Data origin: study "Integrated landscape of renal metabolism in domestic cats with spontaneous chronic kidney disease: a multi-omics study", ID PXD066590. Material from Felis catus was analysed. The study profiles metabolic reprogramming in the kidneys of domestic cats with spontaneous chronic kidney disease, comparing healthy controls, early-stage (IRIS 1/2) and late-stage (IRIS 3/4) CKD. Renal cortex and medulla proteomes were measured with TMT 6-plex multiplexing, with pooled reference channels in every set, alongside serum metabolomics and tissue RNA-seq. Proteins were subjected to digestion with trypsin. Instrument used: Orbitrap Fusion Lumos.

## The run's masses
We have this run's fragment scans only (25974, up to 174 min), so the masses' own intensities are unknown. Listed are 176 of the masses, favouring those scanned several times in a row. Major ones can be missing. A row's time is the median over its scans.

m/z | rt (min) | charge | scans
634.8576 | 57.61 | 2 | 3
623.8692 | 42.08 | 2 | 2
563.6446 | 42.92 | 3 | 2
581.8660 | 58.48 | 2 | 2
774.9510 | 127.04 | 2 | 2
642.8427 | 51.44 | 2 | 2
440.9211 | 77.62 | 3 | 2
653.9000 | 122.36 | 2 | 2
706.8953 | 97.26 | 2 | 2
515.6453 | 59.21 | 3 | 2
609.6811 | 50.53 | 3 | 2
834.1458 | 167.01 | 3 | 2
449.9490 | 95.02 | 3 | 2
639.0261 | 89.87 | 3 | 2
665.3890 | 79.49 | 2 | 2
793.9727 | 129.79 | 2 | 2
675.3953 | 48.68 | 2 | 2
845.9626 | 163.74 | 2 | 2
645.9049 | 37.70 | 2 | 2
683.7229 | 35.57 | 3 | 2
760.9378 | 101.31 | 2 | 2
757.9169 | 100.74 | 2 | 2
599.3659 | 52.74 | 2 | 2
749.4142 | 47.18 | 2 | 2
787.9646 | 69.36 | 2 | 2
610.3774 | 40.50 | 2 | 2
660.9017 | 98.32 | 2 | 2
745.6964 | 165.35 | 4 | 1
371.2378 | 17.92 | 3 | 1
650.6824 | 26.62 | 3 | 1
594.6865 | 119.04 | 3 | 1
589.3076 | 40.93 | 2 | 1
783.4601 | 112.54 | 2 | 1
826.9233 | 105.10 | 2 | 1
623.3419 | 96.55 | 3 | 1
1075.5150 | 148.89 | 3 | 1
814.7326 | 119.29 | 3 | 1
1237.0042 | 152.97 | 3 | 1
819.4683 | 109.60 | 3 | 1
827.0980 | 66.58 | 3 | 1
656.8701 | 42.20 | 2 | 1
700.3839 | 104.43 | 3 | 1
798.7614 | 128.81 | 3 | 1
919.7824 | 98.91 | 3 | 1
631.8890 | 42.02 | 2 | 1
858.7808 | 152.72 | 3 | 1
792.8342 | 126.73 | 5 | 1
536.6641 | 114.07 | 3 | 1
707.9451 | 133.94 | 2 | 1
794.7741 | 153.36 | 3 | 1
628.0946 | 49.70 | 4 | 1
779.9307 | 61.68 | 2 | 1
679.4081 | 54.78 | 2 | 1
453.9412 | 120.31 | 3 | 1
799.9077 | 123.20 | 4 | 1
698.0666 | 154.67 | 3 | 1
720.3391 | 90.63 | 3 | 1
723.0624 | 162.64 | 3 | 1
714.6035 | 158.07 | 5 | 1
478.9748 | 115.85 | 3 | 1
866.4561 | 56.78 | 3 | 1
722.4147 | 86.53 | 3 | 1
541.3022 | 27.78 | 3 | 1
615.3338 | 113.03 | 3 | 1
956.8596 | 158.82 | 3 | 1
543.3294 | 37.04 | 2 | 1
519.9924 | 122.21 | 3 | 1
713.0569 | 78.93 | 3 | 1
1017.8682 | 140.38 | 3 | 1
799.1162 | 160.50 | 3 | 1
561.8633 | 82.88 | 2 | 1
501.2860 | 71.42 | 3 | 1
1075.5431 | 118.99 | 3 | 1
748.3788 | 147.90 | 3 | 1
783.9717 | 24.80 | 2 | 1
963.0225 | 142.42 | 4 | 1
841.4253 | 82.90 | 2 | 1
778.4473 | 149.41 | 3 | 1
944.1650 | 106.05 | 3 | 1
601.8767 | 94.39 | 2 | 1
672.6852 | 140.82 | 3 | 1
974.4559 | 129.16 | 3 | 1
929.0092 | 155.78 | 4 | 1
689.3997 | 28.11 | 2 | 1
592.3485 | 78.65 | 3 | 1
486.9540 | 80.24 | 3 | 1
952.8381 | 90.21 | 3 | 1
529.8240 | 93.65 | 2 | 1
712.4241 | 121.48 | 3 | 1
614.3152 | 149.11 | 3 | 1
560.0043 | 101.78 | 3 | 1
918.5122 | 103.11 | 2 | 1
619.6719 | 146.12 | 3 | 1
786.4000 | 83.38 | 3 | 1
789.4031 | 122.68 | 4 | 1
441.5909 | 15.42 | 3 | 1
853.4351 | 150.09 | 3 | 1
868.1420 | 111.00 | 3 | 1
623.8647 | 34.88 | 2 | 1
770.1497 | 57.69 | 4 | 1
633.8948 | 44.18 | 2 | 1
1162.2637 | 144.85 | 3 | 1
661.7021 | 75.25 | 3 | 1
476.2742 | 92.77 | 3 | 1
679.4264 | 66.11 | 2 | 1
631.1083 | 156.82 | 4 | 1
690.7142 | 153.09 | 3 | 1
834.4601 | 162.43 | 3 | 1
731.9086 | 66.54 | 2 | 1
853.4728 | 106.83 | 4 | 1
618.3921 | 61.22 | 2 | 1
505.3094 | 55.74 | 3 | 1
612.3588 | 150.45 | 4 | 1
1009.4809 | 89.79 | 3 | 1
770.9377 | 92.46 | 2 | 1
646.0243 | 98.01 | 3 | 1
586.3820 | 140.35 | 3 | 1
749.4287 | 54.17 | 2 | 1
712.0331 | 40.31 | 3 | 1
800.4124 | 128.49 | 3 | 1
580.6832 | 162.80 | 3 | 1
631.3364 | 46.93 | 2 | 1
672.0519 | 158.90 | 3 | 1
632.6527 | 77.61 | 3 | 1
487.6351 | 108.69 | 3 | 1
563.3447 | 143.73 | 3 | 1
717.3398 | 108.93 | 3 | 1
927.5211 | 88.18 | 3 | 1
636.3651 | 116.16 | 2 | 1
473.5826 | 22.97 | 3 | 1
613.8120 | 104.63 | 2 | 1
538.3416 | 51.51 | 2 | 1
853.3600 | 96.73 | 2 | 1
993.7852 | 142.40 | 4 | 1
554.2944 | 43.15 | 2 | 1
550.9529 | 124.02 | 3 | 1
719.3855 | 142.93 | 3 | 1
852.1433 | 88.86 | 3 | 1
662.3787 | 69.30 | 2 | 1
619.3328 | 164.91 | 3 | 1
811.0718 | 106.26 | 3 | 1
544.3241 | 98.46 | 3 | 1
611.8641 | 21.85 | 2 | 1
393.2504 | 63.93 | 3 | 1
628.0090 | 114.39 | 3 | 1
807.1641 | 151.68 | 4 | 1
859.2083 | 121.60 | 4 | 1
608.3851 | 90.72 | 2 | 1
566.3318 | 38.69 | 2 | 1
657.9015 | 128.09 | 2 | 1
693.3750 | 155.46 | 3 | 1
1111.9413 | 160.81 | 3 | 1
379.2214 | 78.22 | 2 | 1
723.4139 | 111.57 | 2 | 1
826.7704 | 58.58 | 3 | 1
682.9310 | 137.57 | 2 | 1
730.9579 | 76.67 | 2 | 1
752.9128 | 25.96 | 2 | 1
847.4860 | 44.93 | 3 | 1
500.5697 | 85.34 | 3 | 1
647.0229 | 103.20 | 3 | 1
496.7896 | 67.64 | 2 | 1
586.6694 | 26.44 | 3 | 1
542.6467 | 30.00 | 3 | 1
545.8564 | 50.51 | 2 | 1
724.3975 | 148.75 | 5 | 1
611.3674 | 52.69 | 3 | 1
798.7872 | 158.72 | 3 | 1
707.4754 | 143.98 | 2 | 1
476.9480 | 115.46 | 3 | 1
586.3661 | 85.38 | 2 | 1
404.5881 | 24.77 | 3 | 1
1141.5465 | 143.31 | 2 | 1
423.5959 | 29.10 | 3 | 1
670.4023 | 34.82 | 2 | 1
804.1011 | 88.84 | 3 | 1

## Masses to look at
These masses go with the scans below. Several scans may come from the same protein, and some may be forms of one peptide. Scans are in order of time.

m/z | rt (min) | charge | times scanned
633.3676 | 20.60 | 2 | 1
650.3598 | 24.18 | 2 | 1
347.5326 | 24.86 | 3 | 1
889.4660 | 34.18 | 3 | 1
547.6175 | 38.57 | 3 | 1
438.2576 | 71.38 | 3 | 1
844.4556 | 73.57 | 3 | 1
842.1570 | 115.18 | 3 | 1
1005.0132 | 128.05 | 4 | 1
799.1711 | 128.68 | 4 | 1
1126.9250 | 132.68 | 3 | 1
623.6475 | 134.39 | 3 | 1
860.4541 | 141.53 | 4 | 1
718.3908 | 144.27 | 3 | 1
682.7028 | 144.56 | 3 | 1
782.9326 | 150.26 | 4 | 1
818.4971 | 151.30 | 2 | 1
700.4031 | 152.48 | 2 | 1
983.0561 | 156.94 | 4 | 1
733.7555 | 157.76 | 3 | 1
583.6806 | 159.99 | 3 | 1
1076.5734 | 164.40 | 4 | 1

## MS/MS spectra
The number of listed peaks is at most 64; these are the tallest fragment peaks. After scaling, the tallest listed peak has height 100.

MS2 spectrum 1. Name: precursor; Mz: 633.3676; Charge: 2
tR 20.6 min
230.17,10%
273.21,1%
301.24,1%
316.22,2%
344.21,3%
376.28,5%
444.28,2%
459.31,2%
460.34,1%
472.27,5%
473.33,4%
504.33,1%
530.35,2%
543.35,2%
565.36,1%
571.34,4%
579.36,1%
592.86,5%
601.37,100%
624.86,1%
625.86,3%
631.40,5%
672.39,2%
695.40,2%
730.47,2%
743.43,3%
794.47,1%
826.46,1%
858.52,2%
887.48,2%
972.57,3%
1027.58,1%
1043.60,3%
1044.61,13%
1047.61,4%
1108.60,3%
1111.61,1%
Top candidate: [TMT6plex]-NQVTAM[Oxidation]K[TMT6plex]
Assignment confidence: high, 99%
Competing matches: none in contention
Protein: Dihydrolipoyl dehydrogenase (DLD, A0ABI7X6D9)
Identified fragments:
y_1 376.28
y_4 695.40
y_5 794.47
b_1 344.21
b_2 472.27
b_3 571.34
b_4 672.39
b_5 743.43
y_2-CH4SO 459.31
y_3-CH4SO 530.35
y_4-CH4SO 631.40
y_5-CH4SO 730.47
y_6-CH4SO 858.52
b_6-CH4SO 826.46
a_1 316.22
a_2 444.28
a_3 543.35
p-CH4SO++ 601.37
p-NH3++ 624.86
tag ion 230.17

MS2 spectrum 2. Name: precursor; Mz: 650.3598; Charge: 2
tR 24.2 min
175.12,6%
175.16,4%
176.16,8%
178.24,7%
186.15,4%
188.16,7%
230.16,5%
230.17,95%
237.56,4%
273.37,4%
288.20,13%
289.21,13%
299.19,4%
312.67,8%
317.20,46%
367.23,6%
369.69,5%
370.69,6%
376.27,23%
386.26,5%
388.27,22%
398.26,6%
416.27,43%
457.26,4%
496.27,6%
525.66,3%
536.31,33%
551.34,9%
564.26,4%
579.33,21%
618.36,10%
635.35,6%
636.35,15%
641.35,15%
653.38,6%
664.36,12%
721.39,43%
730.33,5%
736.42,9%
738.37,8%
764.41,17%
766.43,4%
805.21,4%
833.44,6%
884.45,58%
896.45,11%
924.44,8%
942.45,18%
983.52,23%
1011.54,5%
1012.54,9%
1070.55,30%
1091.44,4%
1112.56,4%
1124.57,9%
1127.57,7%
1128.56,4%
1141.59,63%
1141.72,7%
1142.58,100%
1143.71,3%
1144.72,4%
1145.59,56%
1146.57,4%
Top candidate: [TMT6plex]-SVYGQC[Carbamidomethyl]K[TMT6plex]
Assignment confidence: high, 99%
Competing matches: none in contention
Protein: Cystatin fetuin-B-type domain-containing protein (FETUB, A0ABI7ZI23)
Identified fragments:
y_1 376.27
y_2 536.31
y_3 664.36
y_4 721.39
y_5 884.45
y_6 983.52
b_1 317.20
b_2 416.27
b_3 579.33
b_4 636.35
b_5 764.41
b_6 924.44
b_2-H2O 398.26
a_1 289.21
a_2 388.27
a_3 551.34
a_5 736.42
a_6 896.45
p-H2O++ 641.35
tag ion 230.17

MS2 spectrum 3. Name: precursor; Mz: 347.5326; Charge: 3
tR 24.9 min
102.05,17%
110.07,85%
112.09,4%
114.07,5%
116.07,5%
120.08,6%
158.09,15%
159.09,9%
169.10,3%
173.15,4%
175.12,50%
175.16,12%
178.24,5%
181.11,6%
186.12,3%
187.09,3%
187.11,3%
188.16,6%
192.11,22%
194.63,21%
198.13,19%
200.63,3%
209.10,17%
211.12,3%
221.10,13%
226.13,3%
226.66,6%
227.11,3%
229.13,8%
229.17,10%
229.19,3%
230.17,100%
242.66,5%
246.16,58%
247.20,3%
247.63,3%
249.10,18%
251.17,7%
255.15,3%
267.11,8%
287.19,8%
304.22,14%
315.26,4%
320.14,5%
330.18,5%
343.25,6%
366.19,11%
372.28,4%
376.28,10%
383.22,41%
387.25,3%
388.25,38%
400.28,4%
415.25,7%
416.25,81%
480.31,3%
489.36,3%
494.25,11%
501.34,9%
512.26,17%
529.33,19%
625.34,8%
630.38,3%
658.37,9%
Top candidate: no confident match

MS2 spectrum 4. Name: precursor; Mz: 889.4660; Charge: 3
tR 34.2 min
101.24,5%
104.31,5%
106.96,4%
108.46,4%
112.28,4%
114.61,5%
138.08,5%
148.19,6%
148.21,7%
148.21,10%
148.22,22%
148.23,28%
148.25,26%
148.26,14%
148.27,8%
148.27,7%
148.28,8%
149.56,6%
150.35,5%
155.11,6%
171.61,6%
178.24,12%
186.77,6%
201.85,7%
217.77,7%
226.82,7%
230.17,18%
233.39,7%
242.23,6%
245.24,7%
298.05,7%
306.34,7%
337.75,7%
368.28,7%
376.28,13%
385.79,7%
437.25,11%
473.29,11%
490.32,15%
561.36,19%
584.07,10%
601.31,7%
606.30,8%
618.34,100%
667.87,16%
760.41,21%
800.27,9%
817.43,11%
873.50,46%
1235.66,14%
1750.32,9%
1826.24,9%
Top candidate: [TMT6plex]-K[TMT6plex]QEEFDVANNC[Carbamidomethyl]PSQANK[TMT6plex]
Assignment confidence: high, 99%
Competing matches: none in contention
Protein: Tripeptidyl-peptidase 2 (TPP2, A0ABI7WPX7)
Identified fragments:
y_1 376.28
y_2 490.32
y_3 561.36
y_6 873.50
y_6++ 437.25
b_6 1235.66
b_6++ 618.34
b_7++ 667.87
b_9++ 760.41
b_10++ 817.43
y_2-NH3 473.29
tag ion 230.17

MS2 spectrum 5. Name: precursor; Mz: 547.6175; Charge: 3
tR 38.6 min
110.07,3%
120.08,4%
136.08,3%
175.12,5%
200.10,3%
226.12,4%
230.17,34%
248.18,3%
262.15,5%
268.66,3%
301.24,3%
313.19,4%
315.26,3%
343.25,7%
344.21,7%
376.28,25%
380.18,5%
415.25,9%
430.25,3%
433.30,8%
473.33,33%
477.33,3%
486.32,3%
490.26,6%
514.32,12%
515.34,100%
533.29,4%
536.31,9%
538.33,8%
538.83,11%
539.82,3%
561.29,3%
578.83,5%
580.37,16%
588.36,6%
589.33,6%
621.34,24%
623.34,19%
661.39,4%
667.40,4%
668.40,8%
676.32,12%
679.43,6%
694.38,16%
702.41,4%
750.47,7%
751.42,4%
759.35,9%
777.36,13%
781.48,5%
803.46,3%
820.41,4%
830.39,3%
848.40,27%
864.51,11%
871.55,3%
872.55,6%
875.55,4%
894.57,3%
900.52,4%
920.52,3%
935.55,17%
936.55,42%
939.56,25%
Top candidate: [TMT6plex]-AEMDTAVASC[Carbamidomethyl]K[TMT6plex]
Assignment confidence: high, 99%
Competing matches: none in contention
Protein: methylmalonate-semialdehyde dehydrogenase (CoA acylating) (ALDH6A1, A0ABI8AAA9)
Identified fragments:
y_1 376.28
y_2 536.31
y_2++ 268.66
y_3 623.34
y_4 694.38
b_2 430.25
b_3 561.29
b_4 676.32
b_5 777.36
b_6 848.40
b_5-H2O 759.35
b_6-H2O 830.39
a_6 820.41
tag ion 230.17

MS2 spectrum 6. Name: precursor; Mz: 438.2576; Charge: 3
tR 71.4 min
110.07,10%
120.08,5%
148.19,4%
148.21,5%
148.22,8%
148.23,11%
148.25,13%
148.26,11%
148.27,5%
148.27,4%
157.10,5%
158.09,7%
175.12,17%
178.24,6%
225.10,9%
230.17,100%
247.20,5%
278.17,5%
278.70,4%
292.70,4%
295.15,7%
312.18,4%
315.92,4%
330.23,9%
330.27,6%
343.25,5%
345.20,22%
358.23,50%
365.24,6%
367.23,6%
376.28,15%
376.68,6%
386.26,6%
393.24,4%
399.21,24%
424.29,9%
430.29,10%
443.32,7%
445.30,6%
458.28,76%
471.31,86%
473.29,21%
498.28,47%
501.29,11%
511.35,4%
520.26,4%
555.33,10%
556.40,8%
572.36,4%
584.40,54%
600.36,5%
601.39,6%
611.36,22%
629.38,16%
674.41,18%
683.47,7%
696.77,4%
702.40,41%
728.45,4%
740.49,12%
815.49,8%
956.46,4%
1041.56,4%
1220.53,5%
Top candidate: [TMT6plex]-DLPFIVSHR
Assignment confidence: high, 99%
Competing matches: none in contention
Protein: Tripeptidyl-peptidase 2 (TPP2, A0ABI7WPX7)
Identified fragments:
y_1 175.12
y_2 312.18
y_3 399.21
y_4 498.28
y_5 611.36
b_1 345.20
b_2 458.28
b_3 555.33
b_4 702.40
b_5 815.49
y_1-NH3 158.09
y_2-NH3 295.15
a_2 430.29
a_4 674.41
H immonium 110.07
F immonium 120.08
tag ion 230.17

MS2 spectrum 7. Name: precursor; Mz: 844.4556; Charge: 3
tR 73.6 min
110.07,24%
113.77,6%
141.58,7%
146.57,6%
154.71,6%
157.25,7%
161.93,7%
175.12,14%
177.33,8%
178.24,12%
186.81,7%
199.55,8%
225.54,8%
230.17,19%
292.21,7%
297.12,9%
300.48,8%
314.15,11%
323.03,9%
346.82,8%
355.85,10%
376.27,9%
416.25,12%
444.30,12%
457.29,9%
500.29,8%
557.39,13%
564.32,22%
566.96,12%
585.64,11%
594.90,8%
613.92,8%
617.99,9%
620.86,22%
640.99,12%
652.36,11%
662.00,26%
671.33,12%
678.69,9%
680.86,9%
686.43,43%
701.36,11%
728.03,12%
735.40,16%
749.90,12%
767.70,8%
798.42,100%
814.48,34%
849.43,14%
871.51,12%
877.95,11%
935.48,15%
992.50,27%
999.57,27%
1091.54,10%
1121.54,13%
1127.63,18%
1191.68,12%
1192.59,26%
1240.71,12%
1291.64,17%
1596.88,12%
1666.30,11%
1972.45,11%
Top candidate: [TMT6plex]-LTLEQGQQLVAEGHPGAGQAAAR
Assignment confidence: high, 99%
Competing matches: none in contention
Protein: Spectrin beta chain (SPTBN2, A0ABI8ASC8)
Identified fragments:
y_1 175.12
y_8 701.36
y_9 798.42
y_10 935.48
y_11 992.50
y_12 1121.54
y_13 1192.59
y_14 1291.64
b_2 444.30
b_3 557.39
b_4 686.43
b_5 814.48
b_6 871.51
b_7 999.57
b_8 1127.63
b_9 1240.71
b_13 1596.88
internal QGQ 314.15
H immonium 110.07
tag ion 230.17

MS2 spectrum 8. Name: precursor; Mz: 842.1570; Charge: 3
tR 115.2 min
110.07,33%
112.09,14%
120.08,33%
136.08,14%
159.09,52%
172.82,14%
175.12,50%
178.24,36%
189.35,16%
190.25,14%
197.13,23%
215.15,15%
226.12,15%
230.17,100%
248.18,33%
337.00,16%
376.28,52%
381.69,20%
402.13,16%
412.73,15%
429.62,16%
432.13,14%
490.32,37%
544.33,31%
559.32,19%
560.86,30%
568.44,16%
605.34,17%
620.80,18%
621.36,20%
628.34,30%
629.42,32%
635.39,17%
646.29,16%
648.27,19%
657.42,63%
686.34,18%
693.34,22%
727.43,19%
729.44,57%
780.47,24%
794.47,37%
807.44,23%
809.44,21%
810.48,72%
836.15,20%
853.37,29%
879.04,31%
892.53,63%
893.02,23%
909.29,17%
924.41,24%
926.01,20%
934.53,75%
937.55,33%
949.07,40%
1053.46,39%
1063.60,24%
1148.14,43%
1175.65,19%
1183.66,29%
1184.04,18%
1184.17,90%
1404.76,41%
Top candidate: [TMT6plex]-GLGSLPPLRPQQNPVLPVAGER
Assignment confidence: fairly high, 90%
Competing matches: none in contention
Protein: Methionine--tRNA ligase, cytoplasmic (MARS1, A0ABI7YV69)
Identified fragments:
y_1 175.12
y_6 628.34
y_9 937.55
y_13 1404.76
y_17++ 934.53
b_4 544.33
b_5 657.42
b_9++ 560.86
b_13++ 794.47
b_15++ 892.53
b_16++ 949.07
y_17-NH3++ 926.01
a_5 629.42
p-H2O+++ 836.15
R-NH3 immonium 112.09
tag ion 230.17

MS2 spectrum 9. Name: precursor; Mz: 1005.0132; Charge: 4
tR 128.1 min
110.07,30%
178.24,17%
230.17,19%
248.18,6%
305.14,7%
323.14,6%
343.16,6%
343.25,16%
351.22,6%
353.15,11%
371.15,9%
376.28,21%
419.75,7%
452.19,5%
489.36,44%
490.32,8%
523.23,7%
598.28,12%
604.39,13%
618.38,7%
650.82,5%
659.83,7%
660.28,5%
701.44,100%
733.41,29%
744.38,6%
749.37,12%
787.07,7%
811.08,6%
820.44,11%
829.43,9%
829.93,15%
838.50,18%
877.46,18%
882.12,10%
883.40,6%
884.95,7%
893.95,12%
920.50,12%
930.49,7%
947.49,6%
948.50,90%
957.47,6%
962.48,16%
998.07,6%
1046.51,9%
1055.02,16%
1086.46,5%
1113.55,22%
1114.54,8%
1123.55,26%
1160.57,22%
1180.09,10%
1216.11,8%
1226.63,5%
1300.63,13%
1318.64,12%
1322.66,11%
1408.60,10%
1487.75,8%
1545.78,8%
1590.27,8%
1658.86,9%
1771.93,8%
Top candidate: [TMT6plex]-LFQDSGAPDGTLNIIHGQHEAVNFIC[Carbamidomethyl]DHPDIK[TMT6plex]
Assignment confidence: high, 99%
Competing matches: none in contention
Protein: methylmalonate-semialdehyde dehydrogenase (CoA acylating) (ALDH6A1, A0ABI8AAA9)
Identified fragments:
y_1 376.28
y_2 489.36
y_3 604.39
y_4 701.44
y_4++ 351.22
y_5 838.50
y_5++ 419.75
y_7 1113.55
y_8 1226.63
y_10 1487.75
y_10++ 744.38
y_12++ 829.43
y_13++ 893.95
y_14++ 962.48
y_16++ 1055.02
y_17++ 1123.55
y_17+++ 749.37
y_18++ 1180.09
y_18+++ 787.07
b_1 343.25
b_2 490.32
b_3 618.38
b_4 733.41
b_5 820.44
b_6 877.46
b_7 948.50
b_9 1160.57
b_11 1318.64
b_13 1545.78
b_14 1658.86
b_15 1771.93
b_21++ 1216.11
b_21+++ 811.08
b_23++ 1322.66
b_23+++ 882.12
b_27++ 1590.27
y_13-H2O++ 884.95
y_16-NH3++ 1046.51
y_17-H2O++ 1114.54
b_7-H2O 930.49
b_11-H2O 1300.63
a_7 920.50
internal HGQ 323.14
internal PDGT 371.15
internal GQHE 452.19
internal PDGTLN 598.28
H immonium 110.07
tag ion 230.17
y_12++ iso1 829.93

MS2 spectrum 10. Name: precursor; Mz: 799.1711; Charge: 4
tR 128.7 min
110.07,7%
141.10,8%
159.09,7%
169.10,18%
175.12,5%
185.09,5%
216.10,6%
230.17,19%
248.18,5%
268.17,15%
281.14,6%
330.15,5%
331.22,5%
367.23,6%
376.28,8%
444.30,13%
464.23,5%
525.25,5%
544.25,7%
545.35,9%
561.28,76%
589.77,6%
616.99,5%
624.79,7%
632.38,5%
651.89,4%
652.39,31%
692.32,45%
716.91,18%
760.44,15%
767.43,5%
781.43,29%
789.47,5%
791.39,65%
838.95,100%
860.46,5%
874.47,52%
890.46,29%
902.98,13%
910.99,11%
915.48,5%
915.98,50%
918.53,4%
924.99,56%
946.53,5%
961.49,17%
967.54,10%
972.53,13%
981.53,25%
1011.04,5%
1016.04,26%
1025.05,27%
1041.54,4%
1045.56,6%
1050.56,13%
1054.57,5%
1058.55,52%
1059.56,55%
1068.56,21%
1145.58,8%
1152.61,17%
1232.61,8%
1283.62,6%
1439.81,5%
Top candidate: [TMT6plex]-TITSQWK[TMT6plex]EEDATLSSPAVVMPTMGR
Assignment confidence: high, 99%
Competing matches: none in contention
Protein: methylmalonate-semialdehyde dehydrogenase (CoA acylating) (ALDH6A1, A0ABI8AAA9)
Identified fragments:
y_1 175.12
y_4 464.23
y_5 561.28
y_5++ 281.14
y_6 692.32
y_7 791.39
y_8 890.46
y_9 961.49
y_10 1058.55
y_11 1145.58
y_12 1232.61
b_1 331.22
b_2 444.30
b_3 545.35
b_4 632.38
b_5 760.44
b_7++ 652.39
b_8++ 716.91
b_9++ 781.43
b_10++ 838.95
b_11++ 874.47
b_12++ 924.99
b_13++ 981.53
b_14++ 1025.05
b_15++ 1068.56
b_17++ 1152.61
y_5-NH3 544.25
b_12-H2O++ 915.98
b_13-H2O++ 972.53
b_14-H2O++ 1016.04
b_15-H2O++ 1059.56
internal PA-CO 141.10
internal PA 169.10
internal SP 185.09
internal SQ 216.10
internal PAV 268.17
internal MPT 330.15
internal PAVV 367.23
W immonium 159.09
tag ion 230.17

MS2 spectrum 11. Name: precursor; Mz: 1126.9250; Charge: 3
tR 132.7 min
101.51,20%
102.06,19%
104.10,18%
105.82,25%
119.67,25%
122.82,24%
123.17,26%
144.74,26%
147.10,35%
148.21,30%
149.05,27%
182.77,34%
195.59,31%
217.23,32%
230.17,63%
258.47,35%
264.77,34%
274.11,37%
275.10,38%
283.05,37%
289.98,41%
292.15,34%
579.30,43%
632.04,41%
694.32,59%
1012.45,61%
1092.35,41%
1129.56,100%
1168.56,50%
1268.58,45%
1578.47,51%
Top candidate: [TMT6plex]-GYEN[Deamidated]GNFVGPTIISNVK[TMT6plex]PTMTC[Carbamidomethyl]YK[TMT6plex]
Assignment confidence: low, 60%
Competing matches: none in contention
Protein: methylmalonate-semialdehyde dehydrogenase (CoA acylating) (ALDH6A1, A0ABI8AAA9), if the peptide is right
Identified fragments:
y_7 1129.56
b_3 579.30
b_4 694.32
b_7 1012.45
b_9 1168.56
tag ion 230.17

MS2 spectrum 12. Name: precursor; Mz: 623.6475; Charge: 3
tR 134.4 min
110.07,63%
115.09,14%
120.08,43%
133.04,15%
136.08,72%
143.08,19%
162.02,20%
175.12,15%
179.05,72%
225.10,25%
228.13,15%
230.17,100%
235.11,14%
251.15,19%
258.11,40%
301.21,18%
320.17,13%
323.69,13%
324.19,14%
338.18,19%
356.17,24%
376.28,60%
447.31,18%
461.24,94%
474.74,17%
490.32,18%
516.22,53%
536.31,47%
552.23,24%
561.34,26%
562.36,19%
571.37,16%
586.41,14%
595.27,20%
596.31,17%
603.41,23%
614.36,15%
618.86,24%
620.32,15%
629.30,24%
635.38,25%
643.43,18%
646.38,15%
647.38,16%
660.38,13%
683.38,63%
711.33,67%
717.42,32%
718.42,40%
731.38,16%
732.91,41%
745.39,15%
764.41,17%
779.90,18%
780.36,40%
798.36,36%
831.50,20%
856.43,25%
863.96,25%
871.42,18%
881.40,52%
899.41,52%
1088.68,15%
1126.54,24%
Top candidate: [TMT6plex]-AC[Carbamidomethyl]YSSTLNLLHSLC[Carbamidomethyl] via the M+1 peak
Assignment confidence: high, 99%
Competing matches: none in contention
Protein: Glycosyl hydrolase family 13 catalytic domain-containing protein (SLC3A1, A0ABI7XXP2)
Identified fragments:
y_1 179.05
y_4 516.22
y_5 629.30
y_7 856.43
b_1 301.21
b_2 461.24
b_4 711.33
b_5 798.36
b_6 899.41
b_8 1126.54
b_11++ 745.39
b_5-H2O 780.36
b_6-H2O 881.40
b_12-H2O++ 779.90
a_3 596.31
a_6 871.42
internal LHS-H2O 320.17
internal LHS 338.18
H immonium 110.07
C(cam) immonium 133.04
Y immonium 136.08
tag ion 230.17

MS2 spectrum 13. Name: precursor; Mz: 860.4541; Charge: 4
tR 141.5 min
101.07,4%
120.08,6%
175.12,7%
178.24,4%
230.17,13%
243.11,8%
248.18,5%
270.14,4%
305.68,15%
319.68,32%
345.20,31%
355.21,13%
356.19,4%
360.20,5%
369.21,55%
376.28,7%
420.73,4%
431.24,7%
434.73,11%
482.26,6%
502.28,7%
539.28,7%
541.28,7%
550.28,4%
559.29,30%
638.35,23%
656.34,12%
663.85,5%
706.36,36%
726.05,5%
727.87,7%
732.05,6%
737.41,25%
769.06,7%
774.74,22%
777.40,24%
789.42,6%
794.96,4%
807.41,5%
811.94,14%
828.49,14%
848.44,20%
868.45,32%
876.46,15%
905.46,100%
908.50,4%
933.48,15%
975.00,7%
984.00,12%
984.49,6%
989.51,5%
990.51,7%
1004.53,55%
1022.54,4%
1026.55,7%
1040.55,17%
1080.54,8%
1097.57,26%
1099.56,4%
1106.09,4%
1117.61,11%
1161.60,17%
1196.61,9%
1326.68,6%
Top candidate: [TMT6plex]-N[Deamidated]HGVVMPDANK[TMT6plex]ENTLNQLVGAAFGAAGQR
Assignment confidence: high, 99%
Competing matches: none in contention
Protein: methylmalonate-semialdehyde dehydrogenase (CoA acylating) (ALDH6A1, A0ABI8AAA9)
Identified fragments:
y_1 175.12
y_3 360.20
y_4 431.24
y_5 502.28
y_6 559.29
y_7 706.36
y_8 777.40
y_9 848.44
y_10 905.46
y_11 1004.53
y_12 1117.61
b_1 345.20
b_2 482.26
b_3 539.28
b_3++ 270.14
b_4 638.35
b_4++ 319.68
b_5 737.41
b_5++ 369.21
b_6 868.45
b_6++ 434.73
b_8 1080.54
b_11++ 811.94
b_12++ 876.46
b_13++ 933.48
b_14++ 984.00
b_14+++ 656.34
b_15++ 1040.55
b_16++ 1097.57
b_16+++ 732.05
b_17++ 1161.60
b_17+++ 774.74
b_14-H2O++ 975.00
internal NQ 243.11
internal LNQ 356.19
Q immonium 101.07
F immonium 120.08
tag ion 230.17

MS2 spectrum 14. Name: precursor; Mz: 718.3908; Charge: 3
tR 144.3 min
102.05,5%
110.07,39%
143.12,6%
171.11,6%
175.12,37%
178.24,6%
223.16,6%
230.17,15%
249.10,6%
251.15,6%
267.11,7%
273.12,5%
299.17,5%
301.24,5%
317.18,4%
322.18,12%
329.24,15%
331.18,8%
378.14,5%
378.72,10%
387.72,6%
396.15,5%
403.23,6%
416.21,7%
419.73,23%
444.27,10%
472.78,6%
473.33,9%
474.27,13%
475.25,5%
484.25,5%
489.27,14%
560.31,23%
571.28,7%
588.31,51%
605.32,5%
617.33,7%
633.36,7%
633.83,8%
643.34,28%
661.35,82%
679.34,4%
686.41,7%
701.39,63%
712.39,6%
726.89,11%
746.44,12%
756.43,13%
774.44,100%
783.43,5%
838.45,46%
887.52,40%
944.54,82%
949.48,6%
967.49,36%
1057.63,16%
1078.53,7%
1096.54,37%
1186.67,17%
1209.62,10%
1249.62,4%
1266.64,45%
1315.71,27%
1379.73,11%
Top candidate: [TMT6plex]-VC[Carbamidomethyl]ATLLGLEEHLNALDR
Assignment confidence: high, 99%
Competing matches: none in contention
Protein: Triokinase/FMN cyclase (TKFC, A0ABI8ABE6)
Identified fragments:
y_1 175.12
y_3 403.23
y_4 474.27
y_5 588.31
y_6 701.39
y_7 838.45
y_7++ 419.73
y_8 967.49
y_8++ 484.25
y_9 1096.54
y_10 1209.62
y_10++ 605.32
y_11 1266.64
y_11++ 633.83
y_12 1379.73
b_1 329.24
b_2 489.27
b_3 560.31
b_4 661.35
b_5 774.44
b_6 887.52
b_7 944.54
b_8 1057.63
b_9 1186.67
b_10 1315.71
b_11++ 726.89
b_12++ 783.43
y_2-NH3 273.12
y_5-NH3 571.28
y_8-H2O 949.48
y_8-H2O++ 475.25
y_9-H2O 1078.53
y_11-NH3 1249.62
b_4-H2O 643.34
b_5-H2O 756.43
a_1 301.24
a_4 633.36
a_5 746.44
p-H2O+++ 712.39
internal LG-CO 143.12
internal LG 171.11
internal HL-CO 223.16
internal EH-H2O 249.10
internal HL 251.15
internal EH 267.11
internal LNA 299.17
internal EEH-H2O 378.14
internal EEH 396.15
E immonium 102.05
H immonium 110.07
tag ion 230.17

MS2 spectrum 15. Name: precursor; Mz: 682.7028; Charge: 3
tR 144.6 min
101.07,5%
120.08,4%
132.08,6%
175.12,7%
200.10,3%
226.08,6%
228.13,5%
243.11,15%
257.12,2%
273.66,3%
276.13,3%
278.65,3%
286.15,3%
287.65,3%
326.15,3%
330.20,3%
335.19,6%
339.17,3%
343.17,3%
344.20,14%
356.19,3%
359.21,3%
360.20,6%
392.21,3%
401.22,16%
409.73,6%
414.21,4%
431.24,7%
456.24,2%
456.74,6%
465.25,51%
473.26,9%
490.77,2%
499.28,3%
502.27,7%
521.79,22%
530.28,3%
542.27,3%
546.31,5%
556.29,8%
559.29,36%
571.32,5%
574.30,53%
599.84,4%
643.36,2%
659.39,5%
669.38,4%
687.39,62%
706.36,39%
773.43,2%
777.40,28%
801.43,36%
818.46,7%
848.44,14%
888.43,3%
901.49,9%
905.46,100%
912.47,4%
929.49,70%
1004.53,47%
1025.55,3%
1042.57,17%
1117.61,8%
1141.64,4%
Relative to scan 13, the neutral mass is about 1392.70 Da lighter. Shared peaks include that scan's y_5, y_6, y_7, y_8, y_9, y_10, y_11 and y_12.
Top candidate: [TMT6plex]-ENTLNQLVGAAFGAAGQR
Assignment confidence: high, 99%
Competing matches: none in contention
Protein: methylmalonate-semialdehyde dehydrogenase (CoA acylating) (ALDH6A1, A0ABI8AAA9)
Identified fragments:
y_1 175.12
y_3 360.20
y_4 431.24
y_5 502.27
y_6 559.29
y_7 706.36
y_8 777.40
y_9 848.44
y_10 905.46
y_11 1004.53
y_12 1117.61
b_1 359.21
b_2 473.26
b_3 574.30
b_4 687.39
b_5 801.43
b_6 929.49
b_7 1042.57
b_8 1141.64
y_2-NH3 286.15
y_3-NH3 343.17
y_4-NH3 414.21
y_6-NH3 542.27
y_10-NH3 888.43
b_3-H2O 556.29
b_4-H2O 669.38
b_6-NH3 912.47
b_7-NH3 1025.55
a_3 546.31
a_4 659.39
a_5 773.43
a_6 901.49
internal GAA 200.10
internal LN 228.13
internal NQ 243.11
internal AGQ 257.12
internal AFG 276.13
internal LNQ 356.19
Q immonium 101.07
F immonium 120.08

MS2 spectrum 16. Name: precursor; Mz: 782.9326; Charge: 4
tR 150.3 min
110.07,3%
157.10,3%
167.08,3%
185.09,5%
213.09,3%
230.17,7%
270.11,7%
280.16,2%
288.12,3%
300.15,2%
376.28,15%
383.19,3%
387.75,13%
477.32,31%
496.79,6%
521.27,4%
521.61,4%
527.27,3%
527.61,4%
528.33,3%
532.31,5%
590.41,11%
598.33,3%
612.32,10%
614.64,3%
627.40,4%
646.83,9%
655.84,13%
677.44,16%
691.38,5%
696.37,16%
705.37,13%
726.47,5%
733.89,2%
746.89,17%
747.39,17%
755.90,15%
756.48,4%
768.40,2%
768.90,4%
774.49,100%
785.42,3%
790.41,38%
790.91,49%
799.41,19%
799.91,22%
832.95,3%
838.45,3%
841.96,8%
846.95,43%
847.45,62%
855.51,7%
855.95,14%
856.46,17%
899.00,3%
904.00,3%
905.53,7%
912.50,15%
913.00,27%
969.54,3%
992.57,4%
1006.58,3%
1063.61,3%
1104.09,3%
Top candidate: [TMT6plex]-GLQVVEHAC[Carbamidomethyl]SVTSLLLGETMPSITK[TMT6plex]
Assignment confidence: high, 99%
Competing matches: none in contention
Protein: methylmalonate-semialdehyde dehydrogenase (CoA acylating) (ALDH6A1, A0ABI8AAA9)
Identified fragments:
y_1 376.28
y_2 477.32
y_3 590.41
y_4 677.44
y_5 774.49
y_5++ 387.75
y_6 905.53
y_7 1006.58
b_3 528.33
b_4 627.40
b_5 726.47
b_6 855.51
b_7 992.57
b_7++ 496.79
b_8 1063.61
b_8++ 532.31
b_9++ 612.32
b_10++ 655.84
b_11++ 705.37
b_12++ 755.90
b_13++ 799.41
b_14++ 855.95
b_15++ 912.50
y_5-H2O 756.48
b_10-H2O++ 646.83
b_11-H2O++ 696.37
b_12-H2O++ 746.89
b_13-H2O++ 790.41
b_14-H2O++ 846.95
b_19-NH3++ 1104.09
internal PS-CO 157.10
internal PS-H2O 167.08
internal PS 185.09
internal GET-H2O 270.11
internal GET 288.12
internal LGE 300.15
H immonium 110.07
tag ion 230.17
b_12-H2O++ iso1 747.39
b_13-H2O++ iso1 790.91
b_13++ iso1 799.91
b_14-H2O++ iso1 847.45
b_14++ iso1 856.46
b_15++ iso1 913.00

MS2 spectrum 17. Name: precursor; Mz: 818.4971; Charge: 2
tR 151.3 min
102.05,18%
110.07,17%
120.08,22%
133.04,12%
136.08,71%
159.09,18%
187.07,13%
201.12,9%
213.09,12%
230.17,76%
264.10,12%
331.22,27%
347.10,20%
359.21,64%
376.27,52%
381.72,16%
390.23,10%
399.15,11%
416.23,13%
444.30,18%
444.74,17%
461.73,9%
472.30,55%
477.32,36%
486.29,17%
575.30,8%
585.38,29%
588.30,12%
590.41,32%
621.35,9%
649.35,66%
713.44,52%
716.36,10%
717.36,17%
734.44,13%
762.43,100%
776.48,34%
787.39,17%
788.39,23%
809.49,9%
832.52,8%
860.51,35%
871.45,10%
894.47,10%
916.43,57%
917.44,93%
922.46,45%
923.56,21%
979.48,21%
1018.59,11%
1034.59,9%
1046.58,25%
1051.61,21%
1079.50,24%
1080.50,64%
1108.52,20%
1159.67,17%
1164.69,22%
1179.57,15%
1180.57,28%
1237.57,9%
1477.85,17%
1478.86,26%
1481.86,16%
Top candidate: [TMT6plex]-EIIQFWLTK[TMT6plex]
Assignment confidence: high, 99%
Competing matches: none in contention
Protein: Glycosyl hydrolase family 13 catalytic domain-containing protein (SLC3A1, A0ABI7XXP2)
Identified fragments:
y_1 376.27
y_2 477.32
y_3 590.41
y_4 776.48
y_5 923.56
y_6 1051.61
y_7 1164.69
b_1 359.21
b_2 472.30
b_3 585.38
b_4 713.44
b_5 860.51
b_6 1046.58
b_7 1159.67
a_1 331.22
a_2 444.30
a_5 832.52
a_6 1018.59
p-H2O++ 809.49
internal IQFW 575.30
E immonium 102.05
F immonium 120.08
W immonium 159.09
tag ion 230.17

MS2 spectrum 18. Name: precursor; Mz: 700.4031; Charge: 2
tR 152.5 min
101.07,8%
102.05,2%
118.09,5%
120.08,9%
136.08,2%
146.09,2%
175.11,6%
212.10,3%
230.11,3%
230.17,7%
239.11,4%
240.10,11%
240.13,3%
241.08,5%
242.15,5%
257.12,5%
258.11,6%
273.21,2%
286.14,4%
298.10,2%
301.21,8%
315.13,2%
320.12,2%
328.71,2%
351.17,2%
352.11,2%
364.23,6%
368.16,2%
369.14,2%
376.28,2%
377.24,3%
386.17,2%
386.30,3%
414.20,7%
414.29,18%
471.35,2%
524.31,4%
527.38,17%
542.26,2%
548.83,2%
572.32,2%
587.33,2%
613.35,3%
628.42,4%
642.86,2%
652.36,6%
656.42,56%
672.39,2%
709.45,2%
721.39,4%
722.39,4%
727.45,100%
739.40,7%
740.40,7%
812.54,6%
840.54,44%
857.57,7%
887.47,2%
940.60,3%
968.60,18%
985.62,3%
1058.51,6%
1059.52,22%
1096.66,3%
Top candidate: [TMT6plex]-AILEALQQEGV
Assignment confidence: high, 99%
Competing matches: none in contention
Protein: Triokinase/FMN cyclase (TKFC, A0ABI8ABE6)
Identified fragments:
y_1 118.09
y_2 175.11
b_1 301.21
b_2 414.29
b_3 527.38
b_4 656.42
b_5 727.45
b_6 840.54
b_7 968.60
b_8 1096.66
y_3-H2O 286.14
y_4-H2O 414.20
y_5-H2O 542.26
b_5-H2O 709.45
a_1 273.21
a_2 386.30
a_4 628.42
a_6 812.54
a_7 940.60
internal QE-CO 230.11
internal QE-H2O 240.10
internal LQ 242.15
internal QQ 257.12
internal QE 258.11
internal QEG 315.13
internal QQE-H2O 368.16
internal QQE 386.17
Q immonium 101.07
E immonium 102.05
tag ion 230.17

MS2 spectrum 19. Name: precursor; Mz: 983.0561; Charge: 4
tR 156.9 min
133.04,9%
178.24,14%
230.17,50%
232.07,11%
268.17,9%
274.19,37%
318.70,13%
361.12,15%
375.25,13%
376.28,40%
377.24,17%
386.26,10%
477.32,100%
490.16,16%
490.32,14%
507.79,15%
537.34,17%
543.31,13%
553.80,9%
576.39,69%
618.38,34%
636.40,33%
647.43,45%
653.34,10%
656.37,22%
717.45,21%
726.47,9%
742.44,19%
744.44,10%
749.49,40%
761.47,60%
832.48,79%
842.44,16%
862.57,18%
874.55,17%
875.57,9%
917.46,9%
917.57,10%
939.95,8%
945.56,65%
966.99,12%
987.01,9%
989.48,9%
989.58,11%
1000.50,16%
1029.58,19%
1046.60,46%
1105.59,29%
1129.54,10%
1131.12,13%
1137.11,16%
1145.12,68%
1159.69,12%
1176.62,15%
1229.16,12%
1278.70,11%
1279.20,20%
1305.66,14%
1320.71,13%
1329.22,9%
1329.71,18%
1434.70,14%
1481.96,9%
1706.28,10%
Top candidate: [TMT6plex]-FIQVDIC[Carbamidomethyl]AEELGNNVK[TMT6plex]PAVTLLGDINAVTK[TMT6plex]
Assignment confidence: high, 99%
Competing matches: none in contention
Protein: 2-hydroxyacyl-CoA lyase (HACL1, A0ABI7ZXF7)
Identified fragments:
y_1 376.28
y_2 477.32
y_3 576.39
y_4 647.43
y_5 761.47
y_6 874.55
y_7 989.58
y_8 1046.60
y_9 1159.69
b_1 377.24
b_2 490.32
b_3 618.38
b_4 717.45
b_5 832.48
b_6 945.56
b_7 1105.59
b_8 1176.62
b_9 1305.66
b_10 1434.70
b_16++ 1145.12
b_18++ 1229.16
b_19++ 1278.70
b_20++ 1329.22
y_5-NH3 744.44
y_8-NH3 1029.58
b_20-NH3++ 1320.71
a_6 917.57
internal C[Carbamidomethyl]A 232.07
internal PAV 268.17
internal C[Carbamidomethyl]AE 361.12
internal C[Carbamidomethyl]AEE 490.16
C(cam) immonium 133.04
tag ion 230.17
b_19++ iso1 1279.20
b_20++ iso1 1329.71

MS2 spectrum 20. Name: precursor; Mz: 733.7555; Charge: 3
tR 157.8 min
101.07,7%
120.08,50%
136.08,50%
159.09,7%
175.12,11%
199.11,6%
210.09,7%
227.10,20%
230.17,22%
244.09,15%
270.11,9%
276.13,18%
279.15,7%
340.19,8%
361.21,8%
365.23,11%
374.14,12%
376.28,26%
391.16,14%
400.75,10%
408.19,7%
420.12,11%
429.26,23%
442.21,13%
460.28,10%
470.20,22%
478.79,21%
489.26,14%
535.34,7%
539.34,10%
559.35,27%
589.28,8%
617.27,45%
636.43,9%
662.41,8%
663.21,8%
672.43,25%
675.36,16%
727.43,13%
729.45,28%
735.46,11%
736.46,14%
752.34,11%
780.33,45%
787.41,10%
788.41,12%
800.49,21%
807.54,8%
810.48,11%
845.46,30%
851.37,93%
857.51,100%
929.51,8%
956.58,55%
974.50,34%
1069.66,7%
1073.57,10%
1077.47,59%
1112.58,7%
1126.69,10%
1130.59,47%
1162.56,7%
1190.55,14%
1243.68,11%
Top candidate: [TMT6plex]-MVVIGAGVIGVELGSVWQR
Assignment confidence: high, 99%
Competing matches: none in contention
Protein: Dihydrolipoyl dehydrogenase (DLD, A0ABI7X6D9)
Identified fragments:
y_1 175.12
y_3 489.26
y_5 675.36
y_7 845.46
y_8 974.50
y_9 1073.57
y_10 1130.59
y_11 1243.68
b_1 361.21
b_2 460.28
b_3 559.35
b_4 672.43
b_5 729.45
b_6 800.49
b_7 857.51
b_8 956.58
b_9 1069.66
b_10 1126.69
y_10-H2O 1112.58
Q immonium 101.07
W immonium 159.09
tag ion 230.17

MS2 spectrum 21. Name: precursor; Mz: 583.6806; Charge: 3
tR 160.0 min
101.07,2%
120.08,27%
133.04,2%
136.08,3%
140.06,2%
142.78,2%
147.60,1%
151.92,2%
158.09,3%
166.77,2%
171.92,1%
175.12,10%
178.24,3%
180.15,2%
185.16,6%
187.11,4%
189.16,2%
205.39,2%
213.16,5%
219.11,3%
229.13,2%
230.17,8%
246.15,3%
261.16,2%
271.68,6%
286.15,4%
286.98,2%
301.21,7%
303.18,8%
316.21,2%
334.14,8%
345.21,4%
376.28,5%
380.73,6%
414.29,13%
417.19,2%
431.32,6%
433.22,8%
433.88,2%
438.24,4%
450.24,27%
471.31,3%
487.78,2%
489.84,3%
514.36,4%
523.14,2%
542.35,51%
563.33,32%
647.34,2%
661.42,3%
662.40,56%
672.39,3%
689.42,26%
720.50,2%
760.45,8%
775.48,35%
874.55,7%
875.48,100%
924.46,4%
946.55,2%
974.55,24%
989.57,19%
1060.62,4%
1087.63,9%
Top candidate: [TMT6plex]-ALQFADVIVLFGAR
Assignment confidence: high, 99%
Competing matches: none in contention
Protein: 2-hydroxyacyl-CoA lyase (HACL1, A0ABI7ZXF7)
Identified fragments:
y_1 175.12
y_2 246.15
y_3 303.18
y_4 450.24
y_5 563.33
y_6 662.40
y_7 775.48
y_8 874.55
y_9 989.57
y_10 1060.62
b_1 301.21
b_2 414.29
b_3 542.35
b_4 689.42
b_5 760.45
b_6 875.48
b_7 974.55
b_8 1087.63
y_1-NH3 158.09
y_2-NH3 229.13
y_3-NH3 286.15
y_4-NH3 433.22
b_4-NH3 672.39
a_3 514.36
a_4 661.42
a_7 946.55
internal VI-CO 185.16
internal VI 213.16
internal FA 219.11
internal LF 261.16
internal FAD 334.14
Q immonium 101.07
F immonium 120.08
tag ion 230.17

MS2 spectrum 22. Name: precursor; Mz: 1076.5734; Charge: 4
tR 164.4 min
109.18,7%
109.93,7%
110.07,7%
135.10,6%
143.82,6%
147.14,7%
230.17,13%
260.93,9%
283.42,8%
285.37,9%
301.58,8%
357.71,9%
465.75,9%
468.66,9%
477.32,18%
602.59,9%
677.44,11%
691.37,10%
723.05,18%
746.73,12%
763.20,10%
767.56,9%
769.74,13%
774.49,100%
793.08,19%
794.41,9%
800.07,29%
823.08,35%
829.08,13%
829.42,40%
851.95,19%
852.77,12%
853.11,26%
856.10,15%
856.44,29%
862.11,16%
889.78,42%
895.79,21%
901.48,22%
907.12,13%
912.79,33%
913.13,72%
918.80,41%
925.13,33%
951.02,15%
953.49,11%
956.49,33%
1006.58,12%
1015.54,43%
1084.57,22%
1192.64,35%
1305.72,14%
Against scan 16, this peptide measures about 1174.56 Da heavier. Shared peaks include that scan's y_2, y_4, y_5 and y_7.
Top candidate: [TMT6plex]-TLADAEGDVFRGLQVVEHAC[Carbamidomethyl]SVTSLLLGETMPSITK[TMT6plex]
Assignment confidence: fairly high, 90%
Competing matches: none in contention
Protein: methylmalonate-semialdehyde dehydrogenase (CoA acylating) (ALDH6A1, A0ABI8AAA9)
Identified fragments:
y_2 477.32
y_4 677.44
y_5 774.49
y_7 1006.58
y_9 1192.64
y_10 1305.72
b_14++ 851.95
b_15++ 901.48
b_16++ 951.02
b_17++ 1015.54
b_18+++ 723.05
b_19+++ 746.73
b_20+++ 800.07
b_21+++ 829.08
b_22+++ 862.11
b_23+++ 895.79
H immonium 110.07
tag ion 230.17

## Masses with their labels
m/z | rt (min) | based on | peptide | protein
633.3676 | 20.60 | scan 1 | [TMT6plex]-NQVTAM[Oxidation]K[TMT6plex] | DLD
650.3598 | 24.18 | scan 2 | [TMT6plex]-SVYGQC[Carbamidomethyl]K[TMT6plex] | FETUB
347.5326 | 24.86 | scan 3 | unknown | -
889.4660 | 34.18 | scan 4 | [TMT6plex]-K[TMT6plex]QEEFDVANNC[Carbamidomethyl]PSQANK[TMT6plex] | TPP2
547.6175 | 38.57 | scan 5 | [TMT6plex]-AEMDTAVASC[Carbamidomethyl]K[TMT6plex] | ALDH6A1
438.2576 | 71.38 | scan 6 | [TMT6plex]-DLPFIVSHR | TPP2
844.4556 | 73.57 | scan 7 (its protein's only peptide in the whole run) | [TMT6plex]-LTLEQGQQLVAEGHPGAGQAAAR | SPTBN2 (rests on one peptide)
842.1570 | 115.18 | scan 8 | [TMT6plex]-GLGSLPPLRPQQNPVLPVAGER | MARS1
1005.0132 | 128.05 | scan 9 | [TMT6plex]-LFQDSGAPDGTLNIIHGQHEAVNFIC[Carbamidomethyl]DHPDIK[TMT6plex] | ALDH6A1
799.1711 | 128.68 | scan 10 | [TMT6plex]-TITSQWK[TMT6plex]EEDATLSSPAVVMPTMGR | ALDH6A1
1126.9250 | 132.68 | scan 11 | [TMT6plex]-GYEN[Deamidated]GNFVGPTIISNVK[TMT6plex]PTMTC[Carbamidomethyl]YK[TMT6plex] (uncertain) | ALDH6A1, if the peptide is right
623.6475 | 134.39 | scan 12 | [TMT6plex]-AC[Carbamidomethyl]YSSTLNLLHSLC[Carbamidomethyl] via the M+1 peak | SLC3A1
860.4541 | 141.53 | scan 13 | [TMT6plex]-N[Deamidated]HGVVMPDANK[TMT6plex]ENTLNQLVGAAFGAAGQR | ALDH6A1
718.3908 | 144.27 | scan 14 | [TMT6plex]-VC[Carbamidomethyl]ATLLGLEEHLNALDR | TKFC
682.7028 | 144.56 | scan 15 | [TMT6plex]-ENTLNQLVGAAFGAAGQR | ALDH6A1
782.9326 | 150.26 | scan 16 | [TMT6plex]-GLQVVEHAC[Carbamidomethyl]SVTSLLLGETMPSITK[TMT6plex] | ALDH6A1
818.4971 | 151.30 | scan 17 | [TMT6plex]-EIIQFWLTK[TMT6plex] | SLC3A1
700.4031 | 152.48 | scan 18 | [TMT6plex]-AILEALQQEGV | TKFC
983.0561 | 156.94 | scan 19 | [TMT6plex]-FIQVDIC[Carbamidomethyl]AEELGNNVK[TMT6plex]PAVTLLGDINAVTK[TMT6plex] | HACL1
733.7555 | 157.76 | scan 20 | [TMT6plex]-MVVIGAGVIGVELGSVWQR | DLD
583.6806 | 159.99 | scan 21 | [TMT6plex]-ALQFADVIVLFGAR | HACL1
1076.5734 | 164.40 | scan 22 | [TMT6plex]-TLADAEGDVFRGLQVVEHAC[Carbamidomethyl]SVTSLLLGETMPSITK[TMT6plex] | ALDH6A1

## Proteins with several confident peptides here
- Scans 1 and 20: 2 peptides of Dihydrolipoyl dehydrogenase (DLD, A0ABI7X6D9). These scans cover residues 160-166 and 216-234 of its 509 residues.
- Scans 4 and 6: 2 peptides of Tripeptidyl-peptidase 2 (TPP2, A0ABI7WPX7). These scans cover residues 152-168 and 905-913 of its 1286 residues.
- Scans 5, 9, 10, 13, 15, 16 and 22: 7 peptides of methylmalonate-semialdehyde dehydrogenase (CoA acylating) (ALDH6A1, A0ABI8AAA9). These scans cover residues 112-122, 165-200, 259-290, 323-351 and 546-570 of its 570 residues. Scan 11 may belong here too.
- Scans 12 and 17: 2 peptides of Glycosyl hydrolase family 13 catalytic domain-containing protein (SLC3A1, A0ABI7XXP2). These scans cover residues 294-302 and 668-681 of its 681 residues.
- Scans 14 and 18: 2 peptides of Triokinase/FMN cyclase (TKFC, A0ABI8ABE6). These scans cover residues 381-397 and 568-578 of its 578 residues.
- Scans 19 and 21: 2 peptides of 2-hydroxyacyl-CoA lyase (HACL1, A0ABI7ZXF7). These scans cover residues 272-285 and 304-333 of its 626 residues.